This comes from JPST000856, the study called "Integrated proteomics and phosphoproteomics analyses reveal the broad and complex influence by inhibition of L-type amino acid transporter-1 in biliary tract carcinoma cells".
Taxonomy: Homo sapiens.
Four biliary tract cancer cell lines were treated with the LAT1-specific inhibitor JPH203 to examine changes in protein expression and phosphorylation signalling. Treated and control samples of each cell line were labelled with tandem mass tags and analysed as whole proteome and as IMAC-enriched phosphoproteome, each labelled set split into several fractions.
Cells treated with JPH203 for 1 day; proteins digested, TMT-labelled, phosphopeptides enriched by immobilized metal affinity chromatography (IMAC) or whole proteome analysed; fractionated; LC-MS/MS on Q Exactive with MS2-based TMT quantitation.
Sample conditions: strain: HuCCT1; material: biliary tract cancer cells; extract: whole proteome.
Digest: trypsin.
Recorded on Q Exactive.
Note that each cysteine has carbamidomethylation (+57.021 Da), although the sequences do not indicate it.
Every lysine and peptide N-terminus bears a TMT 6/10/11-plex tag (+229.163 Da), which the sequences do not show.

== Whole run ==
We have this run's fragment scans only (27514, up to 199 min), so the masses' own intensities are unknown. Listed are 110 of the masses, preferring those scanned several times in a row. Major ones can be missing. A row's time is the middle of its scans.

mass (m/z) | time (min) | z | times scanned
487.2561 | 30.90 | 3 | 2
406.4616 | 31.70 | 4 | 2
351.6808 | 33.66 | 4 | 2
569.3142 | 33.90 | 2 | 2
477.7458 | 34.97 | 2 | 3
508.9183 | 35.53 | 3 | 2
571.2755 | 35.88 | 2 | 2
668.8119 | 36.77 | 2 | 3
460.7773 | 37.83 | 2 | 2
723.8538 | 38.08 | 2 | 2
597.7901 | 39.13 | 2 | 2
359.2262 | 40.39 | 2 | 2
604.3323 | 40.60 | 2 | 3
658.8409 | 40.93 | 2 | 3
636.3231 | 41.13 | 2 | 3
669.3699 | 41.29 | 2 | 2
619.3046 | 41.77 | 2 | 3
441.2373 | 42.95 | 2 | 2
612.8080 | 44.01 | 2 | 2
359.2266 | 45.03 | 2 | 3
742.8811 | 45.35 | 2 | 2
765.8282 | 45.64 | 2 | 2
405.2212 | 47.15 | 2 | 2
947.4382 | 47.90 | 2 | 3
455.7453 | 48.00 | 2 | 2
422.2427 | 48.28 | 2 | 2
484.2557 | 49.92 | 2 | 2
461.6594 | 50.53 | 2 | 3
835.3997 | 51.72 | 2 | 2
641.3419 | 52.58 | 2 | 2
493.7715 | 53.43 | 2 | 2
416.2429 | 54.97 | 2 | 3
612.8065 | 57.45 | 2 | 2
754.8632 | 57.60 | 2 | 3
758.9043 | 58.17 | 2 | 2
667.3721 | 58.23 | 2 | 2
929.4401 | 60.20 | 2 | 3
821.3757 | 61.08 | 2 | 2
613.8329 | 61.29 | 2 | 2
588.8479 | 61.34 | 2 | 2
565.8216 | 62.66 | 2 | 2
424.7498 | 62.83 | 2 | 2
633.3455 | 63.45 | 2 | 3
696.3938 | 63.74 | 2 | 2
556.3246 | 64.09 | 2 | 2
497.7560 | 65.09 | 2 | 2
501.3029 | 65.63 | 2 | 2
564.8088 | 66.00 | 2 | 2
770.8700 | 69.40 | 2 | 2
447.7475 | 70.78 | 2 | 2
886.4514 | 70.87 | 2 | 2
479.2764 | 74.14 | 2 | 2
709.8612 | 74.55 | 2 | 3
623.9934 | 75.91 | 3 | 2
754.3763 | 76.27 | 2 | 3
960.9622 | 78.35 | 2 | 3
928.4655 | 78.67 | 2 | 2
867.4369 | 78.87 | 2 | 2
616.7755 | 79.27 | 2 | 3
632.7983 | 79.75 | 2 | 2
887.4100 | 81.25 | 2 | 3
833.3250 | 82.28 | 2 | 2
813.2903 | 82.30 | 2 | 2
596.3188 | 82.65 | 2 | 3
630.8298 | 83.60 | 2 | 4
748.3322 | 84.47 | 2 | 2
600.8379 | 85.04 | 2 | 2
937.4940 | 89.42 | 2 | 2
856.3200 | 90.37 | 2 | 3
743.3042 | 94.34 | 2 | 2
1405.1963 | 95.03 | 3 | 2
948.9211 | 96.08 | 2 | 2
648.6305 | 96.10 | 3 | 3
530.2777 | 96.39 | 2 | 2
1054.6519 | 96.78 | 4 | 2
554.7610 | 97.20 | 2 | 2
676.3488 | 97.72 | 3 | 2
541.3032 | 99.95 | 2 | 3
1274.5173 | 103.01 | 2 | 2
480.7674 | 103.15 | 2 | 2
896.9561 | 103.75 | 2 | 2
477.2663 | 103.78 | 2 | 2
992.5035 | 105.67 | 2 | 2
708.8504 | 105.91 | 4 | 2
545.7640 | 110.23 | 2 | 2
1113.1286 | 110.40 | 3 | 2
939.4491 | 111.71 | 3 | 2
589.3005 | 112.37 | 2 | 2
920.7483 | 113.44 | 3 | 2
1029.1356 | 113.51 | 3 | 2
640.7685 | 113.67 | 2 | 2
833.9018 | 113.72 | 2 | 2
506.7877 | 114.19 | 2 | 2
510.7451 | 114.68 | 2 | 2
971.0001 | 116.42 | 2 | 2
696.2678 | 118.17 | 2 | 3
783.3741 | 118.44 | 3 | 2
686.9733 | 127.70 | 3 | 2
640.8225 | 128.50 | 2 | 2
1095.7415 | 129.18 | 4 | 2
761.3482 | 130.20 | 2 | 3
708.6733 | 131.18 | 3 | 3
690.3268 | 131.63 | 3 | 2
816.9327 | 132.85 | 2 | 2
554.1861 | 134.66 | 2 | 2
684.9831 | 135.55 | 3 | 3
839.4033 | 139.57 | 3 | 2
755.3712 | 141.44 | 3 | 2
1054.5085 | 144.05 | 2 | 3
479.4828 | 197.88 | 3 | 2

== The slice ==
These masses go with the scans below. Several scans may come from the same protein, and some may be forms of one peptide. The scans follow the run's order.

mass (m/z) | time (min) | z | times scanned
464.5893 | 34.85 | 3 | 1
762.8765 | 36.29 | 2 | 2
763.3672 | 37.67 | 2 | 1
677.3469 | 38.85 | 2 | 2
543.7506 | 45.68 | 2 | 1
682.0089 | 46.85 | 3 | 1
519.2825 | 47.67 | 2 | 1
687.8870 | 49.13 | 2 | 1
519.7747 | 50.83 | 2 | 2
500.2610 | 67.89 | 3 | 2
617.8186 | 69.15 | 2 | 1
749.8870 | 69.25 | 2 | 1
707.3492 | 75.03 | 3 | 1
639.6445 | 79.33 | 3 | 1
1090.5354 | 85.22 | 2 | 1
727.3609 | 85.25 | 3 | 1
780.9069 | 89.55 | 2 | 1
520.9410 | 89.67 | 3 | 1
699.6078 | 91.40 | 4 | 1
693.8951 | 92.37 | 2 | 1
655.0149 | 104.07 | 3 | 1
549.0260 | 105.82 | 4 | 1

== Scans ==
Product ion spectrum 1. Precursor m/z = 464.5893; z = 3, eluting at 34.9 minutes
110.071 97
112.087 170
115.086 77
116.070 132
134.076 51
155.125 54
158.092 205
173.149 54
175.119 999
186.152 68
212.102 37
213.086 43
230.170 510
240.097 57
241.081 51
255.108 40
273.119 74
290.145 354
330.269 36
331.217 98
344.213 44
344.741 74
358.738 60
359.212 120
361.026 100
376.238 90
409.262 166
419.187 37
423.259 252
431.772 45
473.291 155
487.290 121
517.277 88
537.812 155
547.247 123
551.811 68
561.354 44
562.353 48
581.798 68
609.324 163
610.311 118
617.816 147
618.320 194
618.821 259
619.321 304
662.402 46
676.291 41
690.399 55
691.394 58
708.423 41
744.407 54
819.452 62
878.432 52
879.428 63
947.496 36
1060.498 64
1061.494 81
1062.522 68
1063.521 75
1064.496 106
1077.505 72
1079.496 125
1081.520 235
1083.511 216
Assigned peaks: 112.087: R-17 immonium; 158.092: y1-17; 175.119: y1; 230.170: intact tag; 273.119: y2-17; 290.145: y2; 331.217: a1; 358.738: b2^2; 359.212: b1; 419.187: y3; 423.259: b3^2; 487.290: b4^2; 517.277: y6^2; 547.247: y4; 551.811: b5^2; 609.324: b6^2; 676.291: y5; 744.407: int. KEQE
Matches:
- EKEQEDR [99%]
Source protein: Src substrate cortactin (CTTN, Q14247)

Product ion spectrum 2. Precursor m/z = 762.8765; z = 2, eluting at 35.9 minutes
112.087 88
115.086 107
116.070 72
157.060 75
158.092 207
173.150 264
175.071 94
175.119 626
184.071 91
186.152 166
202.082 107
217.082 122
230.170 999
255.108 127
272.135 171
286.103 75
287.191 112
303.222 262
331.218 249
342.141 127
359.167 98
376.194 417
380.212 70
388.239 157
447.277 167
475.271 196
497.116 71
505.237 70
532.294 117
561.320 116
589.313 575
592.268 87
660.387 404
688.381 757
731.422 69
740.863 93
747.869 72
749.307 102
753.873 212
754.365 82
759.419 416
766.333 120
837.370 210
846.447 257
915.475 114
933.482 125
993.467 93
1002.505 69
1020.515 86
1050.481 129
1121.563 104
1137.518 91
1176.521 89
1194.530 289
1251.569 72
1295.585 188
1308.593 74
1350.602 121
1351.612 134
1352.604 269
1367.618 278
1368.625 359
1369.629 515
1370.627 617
Assigned peaks: 112.087: R-17 immonium; 157.060: int. SS-18; 158.092: y1-17; 175.071: int. SS; 175.119: y1; 184.071: int. SN-18; 202.082: int. SN; 217.082: int. SE; 230.170: intact tag; 272.135: y2-17; 303.222: a1; 331.218: b1; 359.167: y3-17; 376.194: y3; 388.239: b2; 447.277: a3; 475.271: b3; 505.237: y4; 532.294: b4; 561.320: a5; 589.313: b5; 592.268: y5; 660.387: a6; 688.381: b6; 731.422: a7; 749.307: y7-17; 753.873: parent-18^2; 754.365: parent-17^2; 759.419: b7; 766.333: y7; 837.370: y8; 846.447: b8; 915.475: b9-18; 933.482: b9; 993.467: y10; 1002.505: b10-18; 1020.515: b10; 1050.481: y11; 1137.518: y12; 1176.521: y13-18; 1194.530: y13
Matches:
- TGSGGVASSSESNR [99%]
Source protein: Splicing factor 3A subunit 2 (SF3A2, Q15428)

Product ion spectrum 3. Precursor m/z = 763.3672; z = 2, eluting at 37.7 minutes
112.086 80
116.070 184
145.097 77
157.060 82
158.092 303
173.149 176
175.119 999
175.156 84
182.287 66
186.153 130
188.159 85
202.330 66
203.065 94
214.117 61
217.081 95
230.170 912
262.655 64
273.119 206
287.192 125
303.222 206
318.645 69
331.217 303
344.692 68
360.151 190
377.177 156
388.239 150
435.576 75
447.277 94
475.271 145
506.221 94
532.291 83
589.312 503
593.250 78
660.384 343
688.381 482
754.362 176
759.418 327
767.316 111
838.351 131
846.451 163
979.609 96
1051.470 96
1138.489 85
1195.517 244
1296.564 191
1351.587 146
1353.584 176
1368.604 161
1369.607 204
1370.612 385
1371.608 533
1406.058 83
Relative to scan 2, this peptide measures about 0.98 Da heavier. The peaks in common include scan 2's b2, b3, b4, b5, b6, b7, b8 and y1. Shifted by that mass: scan 2's y3 to 377.177, y4 to 506.221, y5 to 593.250, y7 to 767.316, y8 to 838.351.
Assigned peaks: 112.086: R-17 immonium; 158.092: y1-17; 175.119: y1; 203.065: int. SN(+0.98); 214.117: int. GGV; 217.081: int. SE; 230.170: intact tag; 273.119: y2-17; 303.222: a1; 331.217: b1; 360.151: y3-17; 377.177: y3; 388.239: b2; 447.277: a3; 475.271: b3; 506.221: y4; 532.291: b4; 589.312: b5; 593.250: y5; 660.384: a6; 688.381: b6; 754.362: parent-18^2; 759.418: b7; 767.316: y7; 838.351: y8; 846.451: b8; 1051.470: y11; 1138.489: y12; 1195.517: y13
Matches:
- TGSGGVASSSESN(+0.98)R [99%]
Source protein: Splicing factor 3A subunit 2 (SF3A2, Q15428)

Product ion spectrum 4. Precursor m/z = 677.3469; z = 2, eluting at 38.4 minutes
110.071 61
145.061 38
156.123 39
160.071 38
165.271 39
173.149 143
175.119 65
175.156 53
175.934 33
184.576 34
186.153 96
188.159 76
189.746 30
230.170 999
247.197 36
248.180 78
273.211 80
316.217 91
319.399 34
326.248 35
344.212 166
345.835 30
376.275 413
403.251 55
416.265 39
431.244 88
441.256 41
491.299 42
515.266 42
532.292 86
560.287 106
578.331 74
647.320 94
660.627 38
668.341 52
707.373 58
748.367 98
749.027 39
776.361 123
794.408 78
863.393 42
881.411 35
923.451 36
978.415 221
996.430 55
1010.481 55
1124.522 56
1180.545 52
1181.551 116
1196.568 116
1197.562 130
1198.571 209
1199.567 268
Assigned peaks: 230.170: intact tag; 316.217: a1; 344.212: b1; 376.275: y1; 403.251: a2; 431.244: b2; 491.299: y2; 532.292: a3; 560.287: b3; 578.331: y3; 647.320: b4; 668.341: parent-18^2; 707.373: y4; 748.367: a5; 776.361: b5; 794.408: y5; 863.393: b6; 923.451: y6; 978.415: b7; 1010.481: y7
Matches:
- NSESESN(+0.98)K [99%]
Source protein: Nuclear pore complex protein Nup50 (NUP50, Q9UKX7)

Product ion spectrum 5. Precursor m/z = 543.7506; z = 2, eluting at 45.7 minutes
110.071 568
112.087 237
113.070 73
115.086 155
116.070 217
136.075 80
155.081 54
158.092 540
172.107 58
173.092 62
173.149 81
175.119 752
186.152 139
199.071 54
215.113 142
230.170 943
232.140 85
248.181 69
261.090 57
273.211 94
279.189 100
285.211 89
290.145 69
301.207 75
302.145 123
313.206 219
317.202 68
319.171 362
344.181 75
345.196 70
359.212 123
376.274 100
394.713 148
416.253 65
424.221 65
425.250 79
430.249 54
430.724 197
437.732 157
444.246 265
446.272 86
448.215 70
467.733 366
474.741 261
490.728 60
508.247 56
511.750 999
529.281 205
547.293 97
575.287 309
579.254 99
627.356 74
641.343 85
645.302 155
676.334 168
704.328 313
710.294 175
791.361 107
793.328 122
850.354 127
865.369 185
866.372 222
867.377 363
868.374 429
Assigned peaks: 112.087: R-17 immonium; 158.092: y1-17; 175.119: y1; 215.113: y2-17; 230.170: intact tag; 232.140: y2; 302.145: y3-17; 319.171: y3; 444.246: b2-64; 448.215: y4; 508.247: b2; 511.750: parent-64^2; 575.287: b3-64; 579.254: y5; 704.328: b4-64; 710.294: y6; 791.361: b5-64
Matches:
- M(+15.99)MMQ(+0.98)SGR [95%]
Source protein: ADP/ATP translocase 2 (SLC25A5, P05141) (or a close relative)

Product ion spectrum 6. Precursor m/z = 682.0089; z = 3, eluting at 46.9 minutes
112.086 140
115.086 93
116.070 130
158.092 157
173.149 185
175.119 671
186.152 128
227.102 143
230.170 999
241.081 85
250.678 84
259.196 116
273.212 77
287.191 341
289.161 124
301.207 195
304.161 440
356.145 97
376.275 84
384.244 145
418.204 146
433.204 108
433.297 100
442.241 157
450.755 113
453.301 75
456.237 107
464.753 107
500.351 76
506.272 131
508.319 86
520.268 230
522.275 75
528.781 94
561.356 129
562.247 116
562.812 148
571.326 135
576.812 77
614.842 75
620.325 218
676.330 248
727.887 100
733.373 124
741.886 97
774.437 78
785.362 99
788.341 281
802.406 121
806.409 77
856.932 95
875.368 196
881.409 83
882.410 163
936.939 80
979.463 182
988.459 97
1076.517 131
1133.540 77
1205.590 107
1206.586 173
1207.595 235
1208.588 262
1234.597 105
Assigned peaks: 112.086: R-17 immonium; 158.092: y1-17; 175.119: y1; 230.170: intact tag; 304.161: y2; 356.145: int. PEE; 433.204: y3; 456.237: b5-17^2; 464.753: b5^2; 520.268: b6-17^2; 528.781: b6^2; 562.247: y4; 576.812: b7-17^2; 620.325: b8-17^2; 676.330: parent-17^3; 733.373: b10-17^2; 741.886: b10^2; 788.341: y6; 806.409: b11^2; 875.368: y7; 988.459: y8
Matches:
- RRPCEQISPEEEER [99%]
Source protein: Fos-related antigen 1 (FOSL1, P15407)

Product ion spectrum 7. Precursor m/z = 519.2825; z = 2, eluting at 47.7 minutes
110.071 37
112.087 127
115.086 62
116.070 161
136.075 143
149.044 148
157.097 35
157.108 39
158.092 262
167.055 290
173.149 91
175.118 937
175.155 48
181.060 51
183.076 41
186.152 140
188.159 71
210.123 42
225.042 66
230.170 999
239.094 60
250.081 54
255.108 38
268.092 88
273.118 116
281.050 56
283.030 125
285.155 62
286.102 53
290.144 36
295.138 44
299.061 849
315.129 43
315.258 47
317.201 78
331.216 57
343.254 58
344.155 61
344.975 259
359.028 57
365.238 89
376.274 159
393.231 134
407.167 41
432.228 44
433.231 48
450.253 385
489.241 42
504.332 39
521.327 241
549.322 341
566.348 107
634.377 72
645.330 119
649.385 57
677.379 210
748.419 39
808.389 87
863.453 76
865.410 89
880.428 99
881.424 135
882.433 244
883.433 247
Assigned peaks: 112.087: R-17 immonium; 136.075: Y immonium; 157.108: y1-18; 158.092: y1-17; 175.118: y1; 230.170: intact tag; 273.118: y2-17; 285.155: int. GVQ; 290.144: y2; 315.129: int. QAD; 344.155: y3-17; 365.238: a1; 393.231: b1; 450.253: b2; 489.241: y4; 521.327: a3; 549.322: b3; 645.330: y6; 649.385: a4; 677.379: b4; 748.419: b5
Matches:
- YGVQADR [99%]
Source protein: Src substrate cortactin (CTTN, Q14247)

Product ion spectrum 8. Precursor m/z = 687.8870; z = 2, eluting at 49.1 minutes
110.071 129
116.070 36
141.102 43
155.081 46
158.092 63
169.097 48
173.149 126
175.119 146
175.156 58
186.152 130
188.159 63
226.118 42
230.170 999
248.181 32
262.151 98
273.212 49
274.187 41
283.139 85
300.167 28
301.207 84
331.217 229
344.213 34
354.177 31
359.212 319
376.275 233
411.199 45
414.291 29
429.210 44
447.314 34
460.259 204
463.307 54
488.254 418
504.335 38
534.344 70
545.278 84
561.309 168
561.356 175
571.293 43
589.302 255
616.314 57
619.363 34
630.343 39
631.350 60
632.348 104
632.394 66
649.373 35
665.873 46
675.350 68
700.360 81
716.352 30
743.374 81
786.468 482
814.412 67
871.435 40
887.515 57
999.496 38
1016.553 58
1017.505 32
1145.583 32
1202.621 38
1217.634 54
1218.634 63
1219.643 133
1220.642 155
Assigned peaks: 155.081: int. PG; 226.118: int. PGA; 230.170: intact tag; 283.139: int. PGAG; 331.217: a1; 359.212: b1; 376.275: y1; 411.199: int. PGAGQ; 460.259: a2; 488.254: b2; 504.335: y2; 561.309: a3; 561.356: y3; 571.293: b3-18; 589.302: b3; 632.394: y4; 743.374: b5; 786.468: y6; 814.412: b6; 871.435: b7; 887.515: y7; 999.496: b8; 1016.553: y8
Matches:
- EETPGAGQK [99%]
Source protein: Equilibrative nucleobase transporter 1 (SLC43A3, Q8NBI5)

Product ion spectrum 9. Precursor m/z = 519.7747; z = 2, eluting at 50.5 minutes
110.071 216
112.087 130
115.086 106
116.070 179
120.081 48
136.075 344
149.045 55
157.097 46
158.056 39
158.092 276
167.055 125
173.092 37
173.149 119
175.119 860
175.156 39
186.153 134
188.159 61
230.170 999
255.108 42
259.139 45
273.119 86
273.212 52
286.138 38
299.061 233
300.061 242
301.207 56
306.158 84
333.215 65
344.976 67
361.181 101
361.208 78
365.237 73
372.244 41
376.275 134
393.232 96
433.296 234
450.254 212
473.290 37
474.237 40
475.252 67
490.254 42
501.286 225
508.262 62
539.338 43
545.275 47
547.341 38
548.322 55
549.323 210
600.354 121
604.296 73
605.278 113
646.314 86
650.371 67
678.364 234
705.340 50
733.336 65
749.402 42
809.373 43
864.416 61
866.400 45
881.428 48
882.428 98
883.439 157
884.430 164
Against scan 7, the neutral mass is about 0.98 Da heavier. The peaks in common include scan 7's b1, b2, b3 and y1. Shifted by that mass: scan 7's b4 to 678.364, b5 to 749.402, y6 to 646.314.
Assigned peaks: 112.087: R-17 immonium; 136.075: Y immonium; 158.092: y1-17; 175.119: y1; 230.170: intact tag; 273.119: y2-17; 286.138: int. GVQ(+0.98); 361.181: y3; 365.237: a1; 393.232: b1; 450.254: b2; 549.323: b3; 646.314: y6; 650.371: a4; 678.364: b4; 749.402: b5
Matches:
- YGVQ(+0.98)ADR [99%]
Source protein: Src substrate cortactin (CTTN, Q14247)

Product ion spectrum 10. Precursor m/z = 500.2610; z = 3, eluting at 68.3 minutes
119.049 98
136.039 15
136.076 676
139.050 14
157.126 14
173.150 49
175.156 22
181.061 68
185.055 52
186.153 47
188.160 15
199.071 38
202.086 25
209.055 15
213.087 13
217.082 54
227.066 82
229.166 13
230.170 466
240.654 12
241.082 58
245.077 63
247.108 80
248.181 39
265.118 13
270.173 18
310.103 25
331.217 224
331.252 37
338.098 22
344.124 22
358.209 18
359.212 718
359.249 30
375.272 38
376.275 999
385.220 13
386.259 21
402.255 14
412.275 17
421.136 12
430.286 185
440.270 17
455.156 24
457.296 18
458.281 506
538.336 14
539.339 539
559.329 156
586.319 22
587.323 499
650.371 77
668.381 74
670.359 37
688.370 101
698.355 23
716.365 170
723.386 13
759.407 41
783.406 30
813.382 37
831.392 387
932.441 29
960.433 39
Assigned peaks: 136.076: Y immonium; 217.082: int. ED-28; 227.066: int. ED-18; 230.170: intact tag; 245.077: int. ED; 270.173: y2^2; 331.217: a1; 359.212: b1; 359.249: y1-17; 376.275: y1; 430.286: a2; 440.270: b2-18; 458.281: b2; 539.339: y2; 559.329: a3; 587.323: b3; 650.371: y3-18; 668.381: y3; 688.370: a4; 698.355: b4-18; 716.365: b4; 783.406: y4; 813.382: b5-18; 831.392: b5; 932.441: a6; 960.433: b6
Matches:
- EVEEDEYK [99%]
Source protein: Endoplasmin (HSP90B1, P14625)

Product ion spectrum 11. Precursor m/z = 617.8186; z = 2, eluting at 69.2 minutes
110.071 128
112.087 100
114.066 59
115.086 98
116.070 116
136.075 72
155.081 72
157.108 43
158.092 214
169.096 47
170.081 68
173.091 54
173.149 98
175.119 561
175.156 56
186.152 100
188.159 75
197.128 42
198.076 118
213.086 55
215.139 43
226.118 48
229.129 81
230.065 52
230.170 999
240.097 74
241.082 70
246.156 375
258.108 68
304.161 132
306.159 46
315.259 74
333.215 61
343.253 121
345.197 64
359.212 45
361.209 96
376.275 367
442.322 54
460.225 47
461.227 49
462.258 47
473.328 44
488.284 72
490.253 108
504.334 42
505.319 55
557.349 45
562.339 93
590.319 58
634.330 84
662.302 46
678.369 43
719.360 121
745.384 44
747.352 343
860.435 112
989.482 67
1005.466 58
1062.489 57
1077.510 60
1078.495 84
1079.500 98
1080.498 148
Assigned peaks: 112.087: R-17 immonium; 157.108: y1-18; 158.092: y1-17; 175.119: y1; 229.129: y2-17; 230.170: intact tag; 246.156: y2; 333.215: a1; 361.209: b1; 462.258: a2; 488.284: y4; 490.253: b2; 590.319: a3; 719.360: a4; 745.384: y6; 747.352: b4; 860.435: b5; 989.482: b6
Matches:
- MEQELEAR [75%]
Source protein: Golgin subfamily A member 1 (GOLGA1, Q92805), if the peptide is right

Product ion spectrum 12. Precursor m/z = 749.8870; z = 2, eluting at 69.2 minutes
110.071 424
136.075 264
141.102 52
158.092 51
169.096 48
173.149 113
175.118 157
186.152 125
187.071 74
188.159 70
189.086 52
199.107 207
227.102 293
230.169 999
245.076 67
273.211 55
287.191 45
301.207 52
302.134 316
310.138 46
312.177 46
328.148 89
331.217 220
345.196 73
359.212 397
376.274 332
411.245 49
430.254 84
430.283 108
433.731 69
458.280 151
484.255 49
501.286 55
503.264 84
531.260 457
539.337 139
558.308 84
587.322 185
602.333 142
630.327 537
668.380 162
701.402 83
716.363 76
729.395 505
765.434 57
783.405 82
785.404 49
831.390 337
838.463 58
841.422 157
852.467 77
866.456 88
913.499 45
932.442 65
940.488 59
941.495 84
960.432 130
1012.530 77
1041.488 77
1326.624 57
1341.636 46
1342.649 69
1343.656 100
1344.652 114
The same neutral mass as scan 10, in a different charge state. The peaks in common include scan 10's b3, b4, b5, b6, y1, y2, y3 and y4.
Assigned peaks: 136.075: Y immonium; 230.169: intact tag; 331.217: a1; 359.212: b1; 376.274: y1; 430.283: a2; 458.280: b2; 539.337: y2; 587.322: b3; 668.380: y3; 716.363: b4; 783.405: y4; 831.390: b5; 932.442: a6; 960.432: b6; 1041.488: y6
Matches:
- EVEEDEYK [99%]
Source protein: Endoplasmin (HSP90B1, P14625)

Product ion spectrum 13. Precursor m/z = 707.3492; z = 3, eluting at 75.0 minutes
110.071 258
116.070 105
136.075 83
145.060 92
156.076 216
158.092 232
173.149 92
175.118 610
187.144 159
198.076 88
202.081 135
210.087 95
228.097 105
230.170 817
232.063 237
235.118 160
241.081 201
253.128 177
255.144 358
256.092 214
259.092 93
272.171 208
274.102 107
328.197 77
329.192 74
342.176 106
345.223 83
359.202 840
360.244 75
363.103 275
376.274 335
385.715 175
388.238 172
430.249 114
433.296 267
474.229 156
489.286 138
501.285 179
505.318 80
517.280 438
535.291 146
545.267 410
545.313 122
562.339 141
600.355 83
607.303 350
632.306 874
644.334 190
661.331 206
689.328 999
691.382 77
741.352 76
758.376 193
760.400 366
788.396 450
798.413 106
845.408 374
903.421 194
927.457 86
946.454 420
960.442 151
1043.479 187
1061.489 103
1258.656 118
Assigned peaks: 158.092: y1-17; 175.118: y1; 202.081: int. SN; 230.170: intact tag; 255.144: y2-17; 256.092: int. N(+0.98)GT-18; 272.171: y2; 274.102: int. N(+0.98)GT; 342.176: y3-17; 359.202: y3; 360.244: a2; 388.238: b2; 474.229: y4; 489.286: a3; 517.280: b3; 545.267: y5; 632.306: b4; 644.334: y6; 661.331: a5; 689.328: b5; 741.352: y7-17; 758.376: y7; 760.400: a6; 788.396: b6; 845.408: y8; 903.421: b7; 946.454: y9; 960.442: b8; 1043.479: b9-18; 1061.489: b9
Matches:
- GTEN(+0.98)GVN(+0.98)GTLTSNVADSPR [99%]
Source protein: Translocating chain-associated membrane protein 1 (TRAM1, Q15629)

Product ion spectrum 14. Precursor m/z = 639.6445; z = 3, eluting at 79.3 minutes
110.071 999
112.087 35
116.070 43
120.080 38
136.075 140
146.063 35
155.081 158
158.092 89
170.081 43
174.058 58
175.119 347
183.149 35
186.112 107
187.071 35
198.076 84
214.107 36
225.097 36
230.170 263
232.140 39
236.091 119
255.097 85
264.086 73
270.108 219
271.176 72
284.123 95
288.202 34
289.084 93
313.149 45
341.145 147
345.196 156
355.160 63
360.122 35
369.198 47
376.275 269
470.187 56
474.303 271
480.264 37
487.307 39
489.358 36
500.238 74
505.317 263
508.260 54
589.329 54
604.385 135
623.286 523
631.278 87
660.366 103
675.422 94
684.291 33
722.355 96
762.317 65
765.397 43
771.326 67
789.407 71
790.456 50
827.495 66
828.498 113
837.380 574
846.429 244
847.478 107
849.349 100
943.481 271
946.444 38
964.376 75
Assigned peaks: 110.071: H immonium; 112.087: R-17 immonium; 136.075: Y immonium; 155.081: int. PG; 158.092: y1-17; 175.119: y1; 187.071: int. GE; 230.170: intact tag; 271.176: y2-17; 284.123: int. PGE; 288.202: y2; 345.196: b1; 355.160: int. PGEA; 470.187: int. PGEAD; 474.303: y4; 480.264: a2; 508.260: b2; 589.329: y5; 623.286: b3; 660.366: y6; 722.355: b4; 789.407: y7; 837.380: b5; 846.429: y8; 943.481: y9
Matches:
- DYDVDHPGEADSVLR [99%]
Source protein: SURP and G-patch domain-containing protein 2 (SUGP2, Q8IX01)

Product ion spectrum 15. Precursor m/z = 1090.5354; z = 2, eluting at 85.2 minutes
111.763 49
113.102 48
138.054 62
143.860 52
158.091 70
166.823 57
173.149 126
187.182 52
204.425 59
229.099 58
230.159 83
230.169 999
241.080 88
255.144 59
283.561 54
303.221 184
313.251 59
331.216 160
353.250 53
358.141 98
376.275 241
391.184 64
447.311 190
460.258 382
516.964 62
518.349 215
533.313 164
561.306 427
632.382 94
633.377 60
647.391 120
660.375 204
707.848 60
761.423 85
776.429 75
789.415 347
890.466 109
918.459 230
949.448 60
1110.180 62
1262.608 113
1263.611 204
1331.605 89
Assigned peaks: 229.099: int. PM; 230.169: intact tag; 303.221: a1; 331.216: b1; 358.141: int. EPM; 376.275: y1; 447.311: y2; 460.258: b2; 518.349: y3; 533.313: a3; 561.306: b3; 632.382: a4; 647.391: y4; 660.375: b4; 761.423: a5; 776.429: y5; 789.415: b5; 890.466: a6; 918.459: b6; 1262.608: y9
Matches:
- TETVEEPMEEEEAAK [99%]
Source protein: Endoplasmin (HSP90B1, P14625)

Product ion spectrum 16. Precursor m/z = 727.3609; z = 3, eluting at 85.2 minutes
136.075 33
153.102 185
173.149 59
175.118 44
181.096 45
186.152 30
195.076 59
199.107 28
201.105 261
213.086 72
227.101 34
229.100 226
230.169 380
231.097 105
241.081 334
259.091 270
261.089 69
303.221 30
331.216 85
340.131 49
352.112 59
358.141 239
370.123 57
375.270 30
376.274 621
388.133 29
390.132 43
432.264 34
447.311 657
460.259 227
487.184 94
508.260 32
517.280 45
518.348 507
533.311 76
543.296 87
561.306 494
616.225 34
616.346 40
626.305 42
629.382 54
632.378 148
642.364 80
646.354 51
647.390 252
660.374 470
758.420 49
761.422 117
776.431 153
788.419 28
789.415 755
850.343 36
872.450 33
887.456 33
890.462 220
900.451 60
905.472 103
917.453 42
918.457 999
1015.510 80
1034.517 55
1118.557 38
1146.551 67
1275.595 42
Same neutral mass as scan 15, at another charge and at about the same time. The peaks in common include scan 15's b4, b5, b6, y1, y2, y3, y4 and y5.
Assigned peaks: 199.107: int. EP-28; 201.105: int. PM-28; 213.086: int. ET-18; 227.101: int. EP; 229.100: int. PM; 230.169: intact tag; 231.097: int. ET; 241.081: int. EE-18; 259.091: int. EE; 261.089: int. ME; 303.221: a1; 331.216: b1; 340.131: int. EPM-18; 358.141: int. EPM; 370.123: int. EEE-18; 376.274: y1; 388.133: int. EEE; 390.132: int. MEE; 432.264: a2; 447.311: y2; 460.259: b2; 487.184: int. EEPM; 518.348: y3; 533.311: a3; 543.296: b3-18; 561.306: b3; 616.225: int. PMEEE; 629.382: y4-18; 632.378: a4; 642.364: b4-18; 647.390: y4; 660.374: b4; 758.420: y5-18; 761.422: a5; 776.431: y5; 789.415: b5; 887.456: y6-18; 890.462: a6; 900.451: b6-18; 905.472: y6; 918.457: b6; 1015.510: b7; 1034.517: y7; 1118.557: a8; 1146.551: b8; 1275.595: b9
Matches:
- TETVEEPMEEEEAAK [99%]
Source protein: Endoplasmin (HSP90B1, P14625)

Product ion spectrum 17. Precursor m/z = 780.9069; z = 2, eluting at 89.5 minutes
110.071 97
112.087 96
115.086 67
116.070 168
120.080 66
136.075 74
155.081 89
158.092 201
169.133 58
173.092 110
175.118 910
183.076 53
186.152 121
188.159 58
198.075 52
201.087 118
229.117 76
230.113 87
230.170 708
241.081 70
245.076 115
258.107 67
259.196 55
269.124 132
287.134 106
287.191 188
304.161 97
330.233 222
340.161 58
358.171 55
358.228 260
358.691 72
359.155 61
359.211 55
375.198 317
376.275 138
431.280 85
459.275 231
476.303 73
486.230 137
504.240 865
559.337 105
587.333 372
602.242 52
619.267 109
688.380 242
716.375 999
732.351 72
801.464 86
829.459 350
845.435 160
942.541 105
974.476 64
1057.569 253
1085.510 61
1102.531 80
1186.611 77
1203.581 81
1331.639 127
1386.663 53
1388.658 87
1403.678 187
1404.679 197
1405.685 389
Assigned peaks: 112.087: R-17 immonium; 155.081: int. AT-18; 158.092: y1-17; 173.092: int. AT; 175.118: y1; 183.076: int. EA-18; 201.087: int. EA; 229.117: int. LD; 230.113: int. TQ; 230.170: intact tag; 245.076: int. DE; 258.107: int. QQ(+0.98); 259.196: a1; 287.134: y2-17; 287.191: b1; 304.161: y2; 330.233: a2; 358.171: y3-17; 358.228: b2; 359.155: int. TQQ(+0.98); 375.198: y3; 431.280: a3; 459.275: b3; 486.230: y4-18; 504.240: y4; 559.337: a4; 587.333: b4; 602.242: y5-17; 619.267: y5; 688.380: a5; 716.375: b5; 732.351: y6; 801.464: a6; 829.459: b6; 845.435: y7; 942.541: b7; 974.476: y8; 1057.569: b8; 1085.510: y9-17; 1102.531: y9; 1186.611: b9; 1203.581: y10
Matches:
- GATQQ(+0.98)ILDEAER [99%]
Source protein: T-complex protein 1 subunit beta (CCT2, P78371)

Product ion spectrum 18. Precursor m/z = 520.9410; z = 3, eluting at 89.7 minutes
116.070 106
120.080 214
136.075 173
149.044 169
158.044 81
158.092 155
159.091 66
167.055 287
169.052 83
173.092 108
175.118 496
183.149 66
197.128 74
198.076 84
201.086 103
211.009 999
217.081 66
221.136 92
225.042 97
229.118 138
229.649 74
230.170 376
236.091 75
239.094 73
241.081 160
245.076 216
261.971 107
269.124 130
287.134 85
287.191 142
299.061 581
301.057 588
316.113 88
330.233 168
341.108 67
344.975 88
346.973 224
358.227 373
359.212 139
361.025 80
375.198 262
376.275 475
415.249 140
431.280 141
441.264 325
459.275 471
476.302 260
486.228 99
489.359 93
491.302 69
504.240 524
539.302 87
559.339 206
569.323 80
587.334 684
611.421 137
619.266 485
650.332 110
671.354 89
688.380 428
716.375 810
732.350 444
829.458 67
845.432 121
Same neutral mass as scan 17, in a different charge state and at about the same time. Shared peaks include scan 17's b5, b6, y1, y3, y4, y5, y6 and y7.
Assigned peaks: 158.092: y1-17; 173.092: int. AT; 175.118: y1; 201.086: int. EA; 217.081: int. DE-28; 229.118: int. LD; 230.170: intact tag; 245.076: int. DE; 287.134: y2-17; 287.191: b1; 316.113: int. DEA; 330.233: a2; 358.227: b2; 375.198: y3; 431.280: a3; 441.264: b3-18; 459.275: b3; 486.228: y4-18; 504.240: y4; 559.339: a4; 569.323: b4-18; 587.334: b4; 619.266: y5; 688.380: a5; 716.375: b5; 732.350: y6; 829.458: b6; 845.432: y7
Matches:
- GATQQ(+0.98)ILDEAER [99%]
Source protein: T-complex protein 1 subunit beta (CCT2, P78371)

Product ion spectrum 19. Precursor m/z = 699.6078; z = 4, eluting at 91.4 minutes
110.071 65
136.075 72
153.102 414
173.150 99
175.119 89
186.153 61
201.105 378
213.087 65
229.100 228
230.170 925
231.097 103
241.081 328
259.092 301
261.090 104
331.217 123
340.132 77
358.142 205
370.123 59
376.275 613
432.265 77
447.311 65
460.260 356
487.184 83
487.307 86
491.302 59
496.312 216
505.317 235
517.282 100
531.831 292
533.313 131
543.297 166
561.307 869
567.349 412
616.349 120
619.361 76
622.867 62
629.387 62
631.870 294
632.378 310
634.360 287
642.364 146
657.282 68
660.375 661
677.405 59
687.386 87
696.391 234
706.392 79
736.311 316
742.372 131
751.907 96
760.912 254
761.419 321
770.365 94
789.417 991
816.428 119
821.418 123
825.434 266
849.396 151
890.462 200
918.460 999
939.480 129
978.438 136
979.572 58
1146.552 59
Compared with scan 16, the neutral mass is about 615.34 Da heavier. Recurring here: scan 16's b1, b2, b3, b4, b5, b6, b8 and y1.
Assigned peaks: 201.105: int. PM-28; 213.087: int. ET-18; 229.100: int. PM; 230.170: intact tag; 231.097: int. ET; 241.081: int. EE-18; 259.092: int. EE; 261.090: int. ME; 331.217: b1; 340.132: int. EPM-18; 358.142: int. EPM; 376.275: y1; 432.265: a2; 460.260: b2; 487.184: int. EEPM; 487.307: y2-18; 496.312: y4^2; 505.317: y2; 531.831: y5^2; 533.313: a3; 543.297: b3-18; 561.307: b3; 567.349: y6^2; 616.349: y3-18; 622.867: y7-18^2; 631.870: y7^2; 632.378: a4; 634.360: y3; 642.364: b4-18; 660.375: b4; 687.386: y8-18^2; 696.391: y8^2; 751.907: y9-18^2; 760.912: y9^2; 761.419: a5; 789.417: b5; 816.428: y10-18^2; 825.434: y10^2; 890.462: a6; 918.460: b6; 939.480: y12^2; 1146.552: b8
Matches:
- TETVEEPMEEEEAAKEEK [99%]
Source protein: Endoplasmin (HSP90B1, P14625)

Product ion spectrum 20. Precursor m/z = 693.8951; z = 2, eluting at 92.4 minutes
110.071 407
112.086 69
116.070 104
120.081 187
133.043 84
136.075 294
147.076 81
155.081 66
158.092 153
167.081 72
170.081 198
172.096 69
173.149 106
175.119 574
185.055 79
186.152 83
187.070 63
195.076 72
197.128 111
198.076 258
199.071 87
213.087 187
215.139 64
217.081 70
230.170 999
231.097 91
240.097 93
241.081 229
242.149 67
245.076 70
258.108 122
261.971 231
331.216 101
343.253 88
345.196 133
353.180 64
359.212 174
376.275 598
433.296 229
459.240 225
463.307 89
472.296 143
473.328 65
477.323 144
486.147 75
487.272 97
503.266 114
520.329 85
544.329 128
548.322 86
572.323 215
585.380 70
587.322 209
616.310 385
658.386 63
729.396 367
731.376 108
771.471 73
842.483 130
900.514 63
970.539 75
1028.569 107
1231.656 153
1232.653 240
Assigned peaks: 112.086: R-17 immonium; 158.092: y1-17; 175.119: y1; 230.170: intact tag; 331.216: a1; 359.212: b1; 487.272: b2; 616.310: b3; 658.386: y5; 729.396: b4; 771.471: y6; 842.483: b5; 900.514: y7; 970.539: b6; 1028.569: y8
Matches:
- EQEILQLER [99%]
Source protein: Golgin subfamily A member 1 (GOLGA1, Q92805)

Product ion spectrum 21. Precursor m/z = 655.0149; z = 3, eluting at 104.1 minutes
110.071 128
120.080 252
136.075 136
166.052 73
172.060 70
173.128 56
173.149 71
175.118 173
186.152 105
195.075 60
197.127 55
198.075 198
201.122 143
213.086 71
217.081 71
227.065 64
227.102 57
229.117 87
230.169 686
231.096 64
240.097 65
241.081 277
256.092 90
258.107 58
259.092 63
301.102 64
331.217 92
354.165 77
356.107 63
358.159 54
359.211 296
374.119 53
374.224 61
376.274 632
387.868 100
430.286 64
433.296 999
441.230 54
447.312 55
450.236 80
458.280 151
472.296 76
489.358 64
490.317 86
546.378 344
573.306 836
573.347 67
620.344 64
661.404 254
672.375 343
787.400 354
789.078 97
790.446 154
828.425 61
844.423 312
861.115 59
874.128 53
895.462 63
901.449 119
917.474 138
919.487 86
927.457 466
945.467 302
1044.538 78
Assigned peaks: 173.128: int. TV-28; 201.122: int. TV; 229.117: int. VE; 230.169: intact tag; 231.096: int. EE-28; 241.081: int. EE-18; 259.092: int. EE; 331.217: a1; 356.107: int. EED-18; 358.159: int. VEE; 359.211: b1; 374.119: int. EED; 376.274: y1; 430.286: a2; 433.296: y2; 458.280: b2; 546.378: y3; 573.306: b3; 661.404: y4; 672.375: b4; 787.400: b5; 790.446: y5; 844.423: b6; 917.474: a7; 919.487: y6; 927.457: b7-18; 945.467: b7; 1044.538: b8
Matches:
- EVDVDGTVEEDLGK [99%]
Source protein: Endoplasmin (HSP90B1, P14625)

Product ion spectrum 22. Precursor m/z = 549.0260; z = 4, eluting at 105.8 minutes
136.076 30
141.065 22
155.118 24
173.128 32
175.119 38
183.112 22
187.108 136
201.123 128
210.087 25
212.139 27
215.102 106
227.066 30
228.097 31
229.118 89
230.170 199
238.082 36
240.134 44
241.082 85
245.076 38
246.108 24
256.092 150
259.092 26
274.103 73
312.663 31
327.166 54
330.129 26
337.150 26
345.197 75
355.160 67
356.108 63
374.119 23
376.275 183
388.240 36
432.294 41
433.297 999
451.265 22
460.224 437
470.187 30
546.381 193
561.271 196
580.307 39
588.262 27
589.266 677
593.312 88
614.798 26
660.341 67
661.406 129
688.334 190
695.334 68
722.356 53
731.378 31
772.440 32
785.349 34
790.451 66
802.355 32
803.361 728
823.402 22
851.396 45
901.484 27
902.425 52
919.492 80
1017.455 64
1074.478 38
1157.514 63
Compared with scan 21, the neutral mass is about 230.05 Da heavier. Shared peaks include that scan's y1, y2, y3, y4, y5 and y6. Moved by the same mass: scan 21's b1 to 589.266 (b3 here), b2 to 688.334 (b4 here), b3 to 803.361 (b5 here), b4 to 902.425 (b6 here), b5 to 1017.455 (b7 here).
Assigned peaks: 173.128: int. TV-28; 183.112: int. TV-18; 187.108: int. VD-28; 201.123: int. TV; 215.102: int. VD; 227.066: int. DE-18; 229.118: int. EV; 230.170: intact tag; 241.082: int. EE-18; 245.076: int. DE; 256.092: int. DGT-18; 259.092: int. EE; 274.103: int. DGT; 330.129: int. DVD; 345.197: b1; 356.108: int. EED-18; 374.119: int. EED; 376.275: y1; 433.297: y2; 460.224: b2; 546.381: y3; 561.271: a3; 580.307: y9-17^2; 589.266: b3; 660.341: a4; 661.406: y4; 688.334: b4; 772.440: y5-18; 785.349: b5-18; 790.451: y5; 803.361: b5; 901.484: y6-18; 902.425: b6; 919.492: y6; 1017.455: b7; 1074.478: b8; 1157.514: b9-18
Matches:
- DDEVDVDGTVEEDLGK [99%]
Source protein: Endoplasmin (HSP90B1, P14625)

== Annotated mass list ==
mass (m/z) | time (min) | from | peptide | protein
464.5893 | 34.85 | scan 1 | EKEQEDR | CTTN
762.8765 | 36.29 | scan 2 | TGSGGVASSSESNR | SF3A2
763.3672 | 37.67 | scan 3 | TGSGGVASSSESN(+0.98)R | SF3A2
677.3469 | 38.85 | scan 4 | NSESESN(+0.98)K | NUP50
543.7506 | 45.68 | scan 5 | M(+15.99)MMQ(+0.98)SGR | SLC25A5 (or a close relative)
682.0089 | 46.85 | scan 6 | RRPCEQISPEEEER | FOSL1
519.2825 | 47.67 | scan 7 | YGVQADR | CTTN
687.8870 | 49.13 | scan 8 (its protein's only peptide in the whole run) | EETPGAGQK | SLC43A3 (rests on one peptide)
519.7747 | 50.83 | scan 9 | YGVQ(+0.98)ADR | CTTN
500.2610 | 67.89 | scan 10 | EVEEDEYK | HSP90B1
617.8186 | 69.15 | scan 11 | MEQELEAR (uncertain) | GOLGA1, if the peptide is right
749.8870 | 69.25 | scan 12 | EVEEDEYK | HSP90B1
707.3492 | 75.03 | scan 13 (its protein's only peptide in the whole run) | GTEN(+0.98)GVN(+0.98)GTLTSNVADSPR | TRAM1 (rests on one peptide)
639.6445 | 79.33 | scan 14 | DYDVDHPGEADSVLR | SUGP2
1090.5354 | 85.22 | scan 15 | TETVEEPMEEEEAAK | HSP90B1
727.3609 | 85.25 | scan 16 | TETVEEPMEEEEAAK | HSP90B1
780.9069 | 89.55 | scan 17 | GATQQ(+0.98)ILDEAER | CCT2
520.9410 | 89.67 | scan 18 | GATQQ(+0.98)ILDEAER | CCT2
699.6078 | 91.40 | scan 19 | TETVEEPMEEEEAAKEEK | HSP90B1
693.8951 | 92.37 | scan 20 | EQEILQLER | GOLGA1
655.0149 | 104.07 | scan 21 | EVDVDGTVEEDLGK | HSP90B1
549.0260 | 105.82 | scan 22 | DDEVDVDGTVEEDLGK | HSP90B1

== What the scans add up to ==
- Scans 1, 7 and 9: 2 peptides of Src substrate cortactin (CTTN, Q14247). These scans cover residues 162-168 and 360-366 of its 550 residues.
- Scans 10, 12, 15, 16, 19, 21 and 22: 5 peptides of Endoplasmin (HSP90B1, P14625). These scans cover residues 22-37, 286-303 and 349-356 of its 803 residues.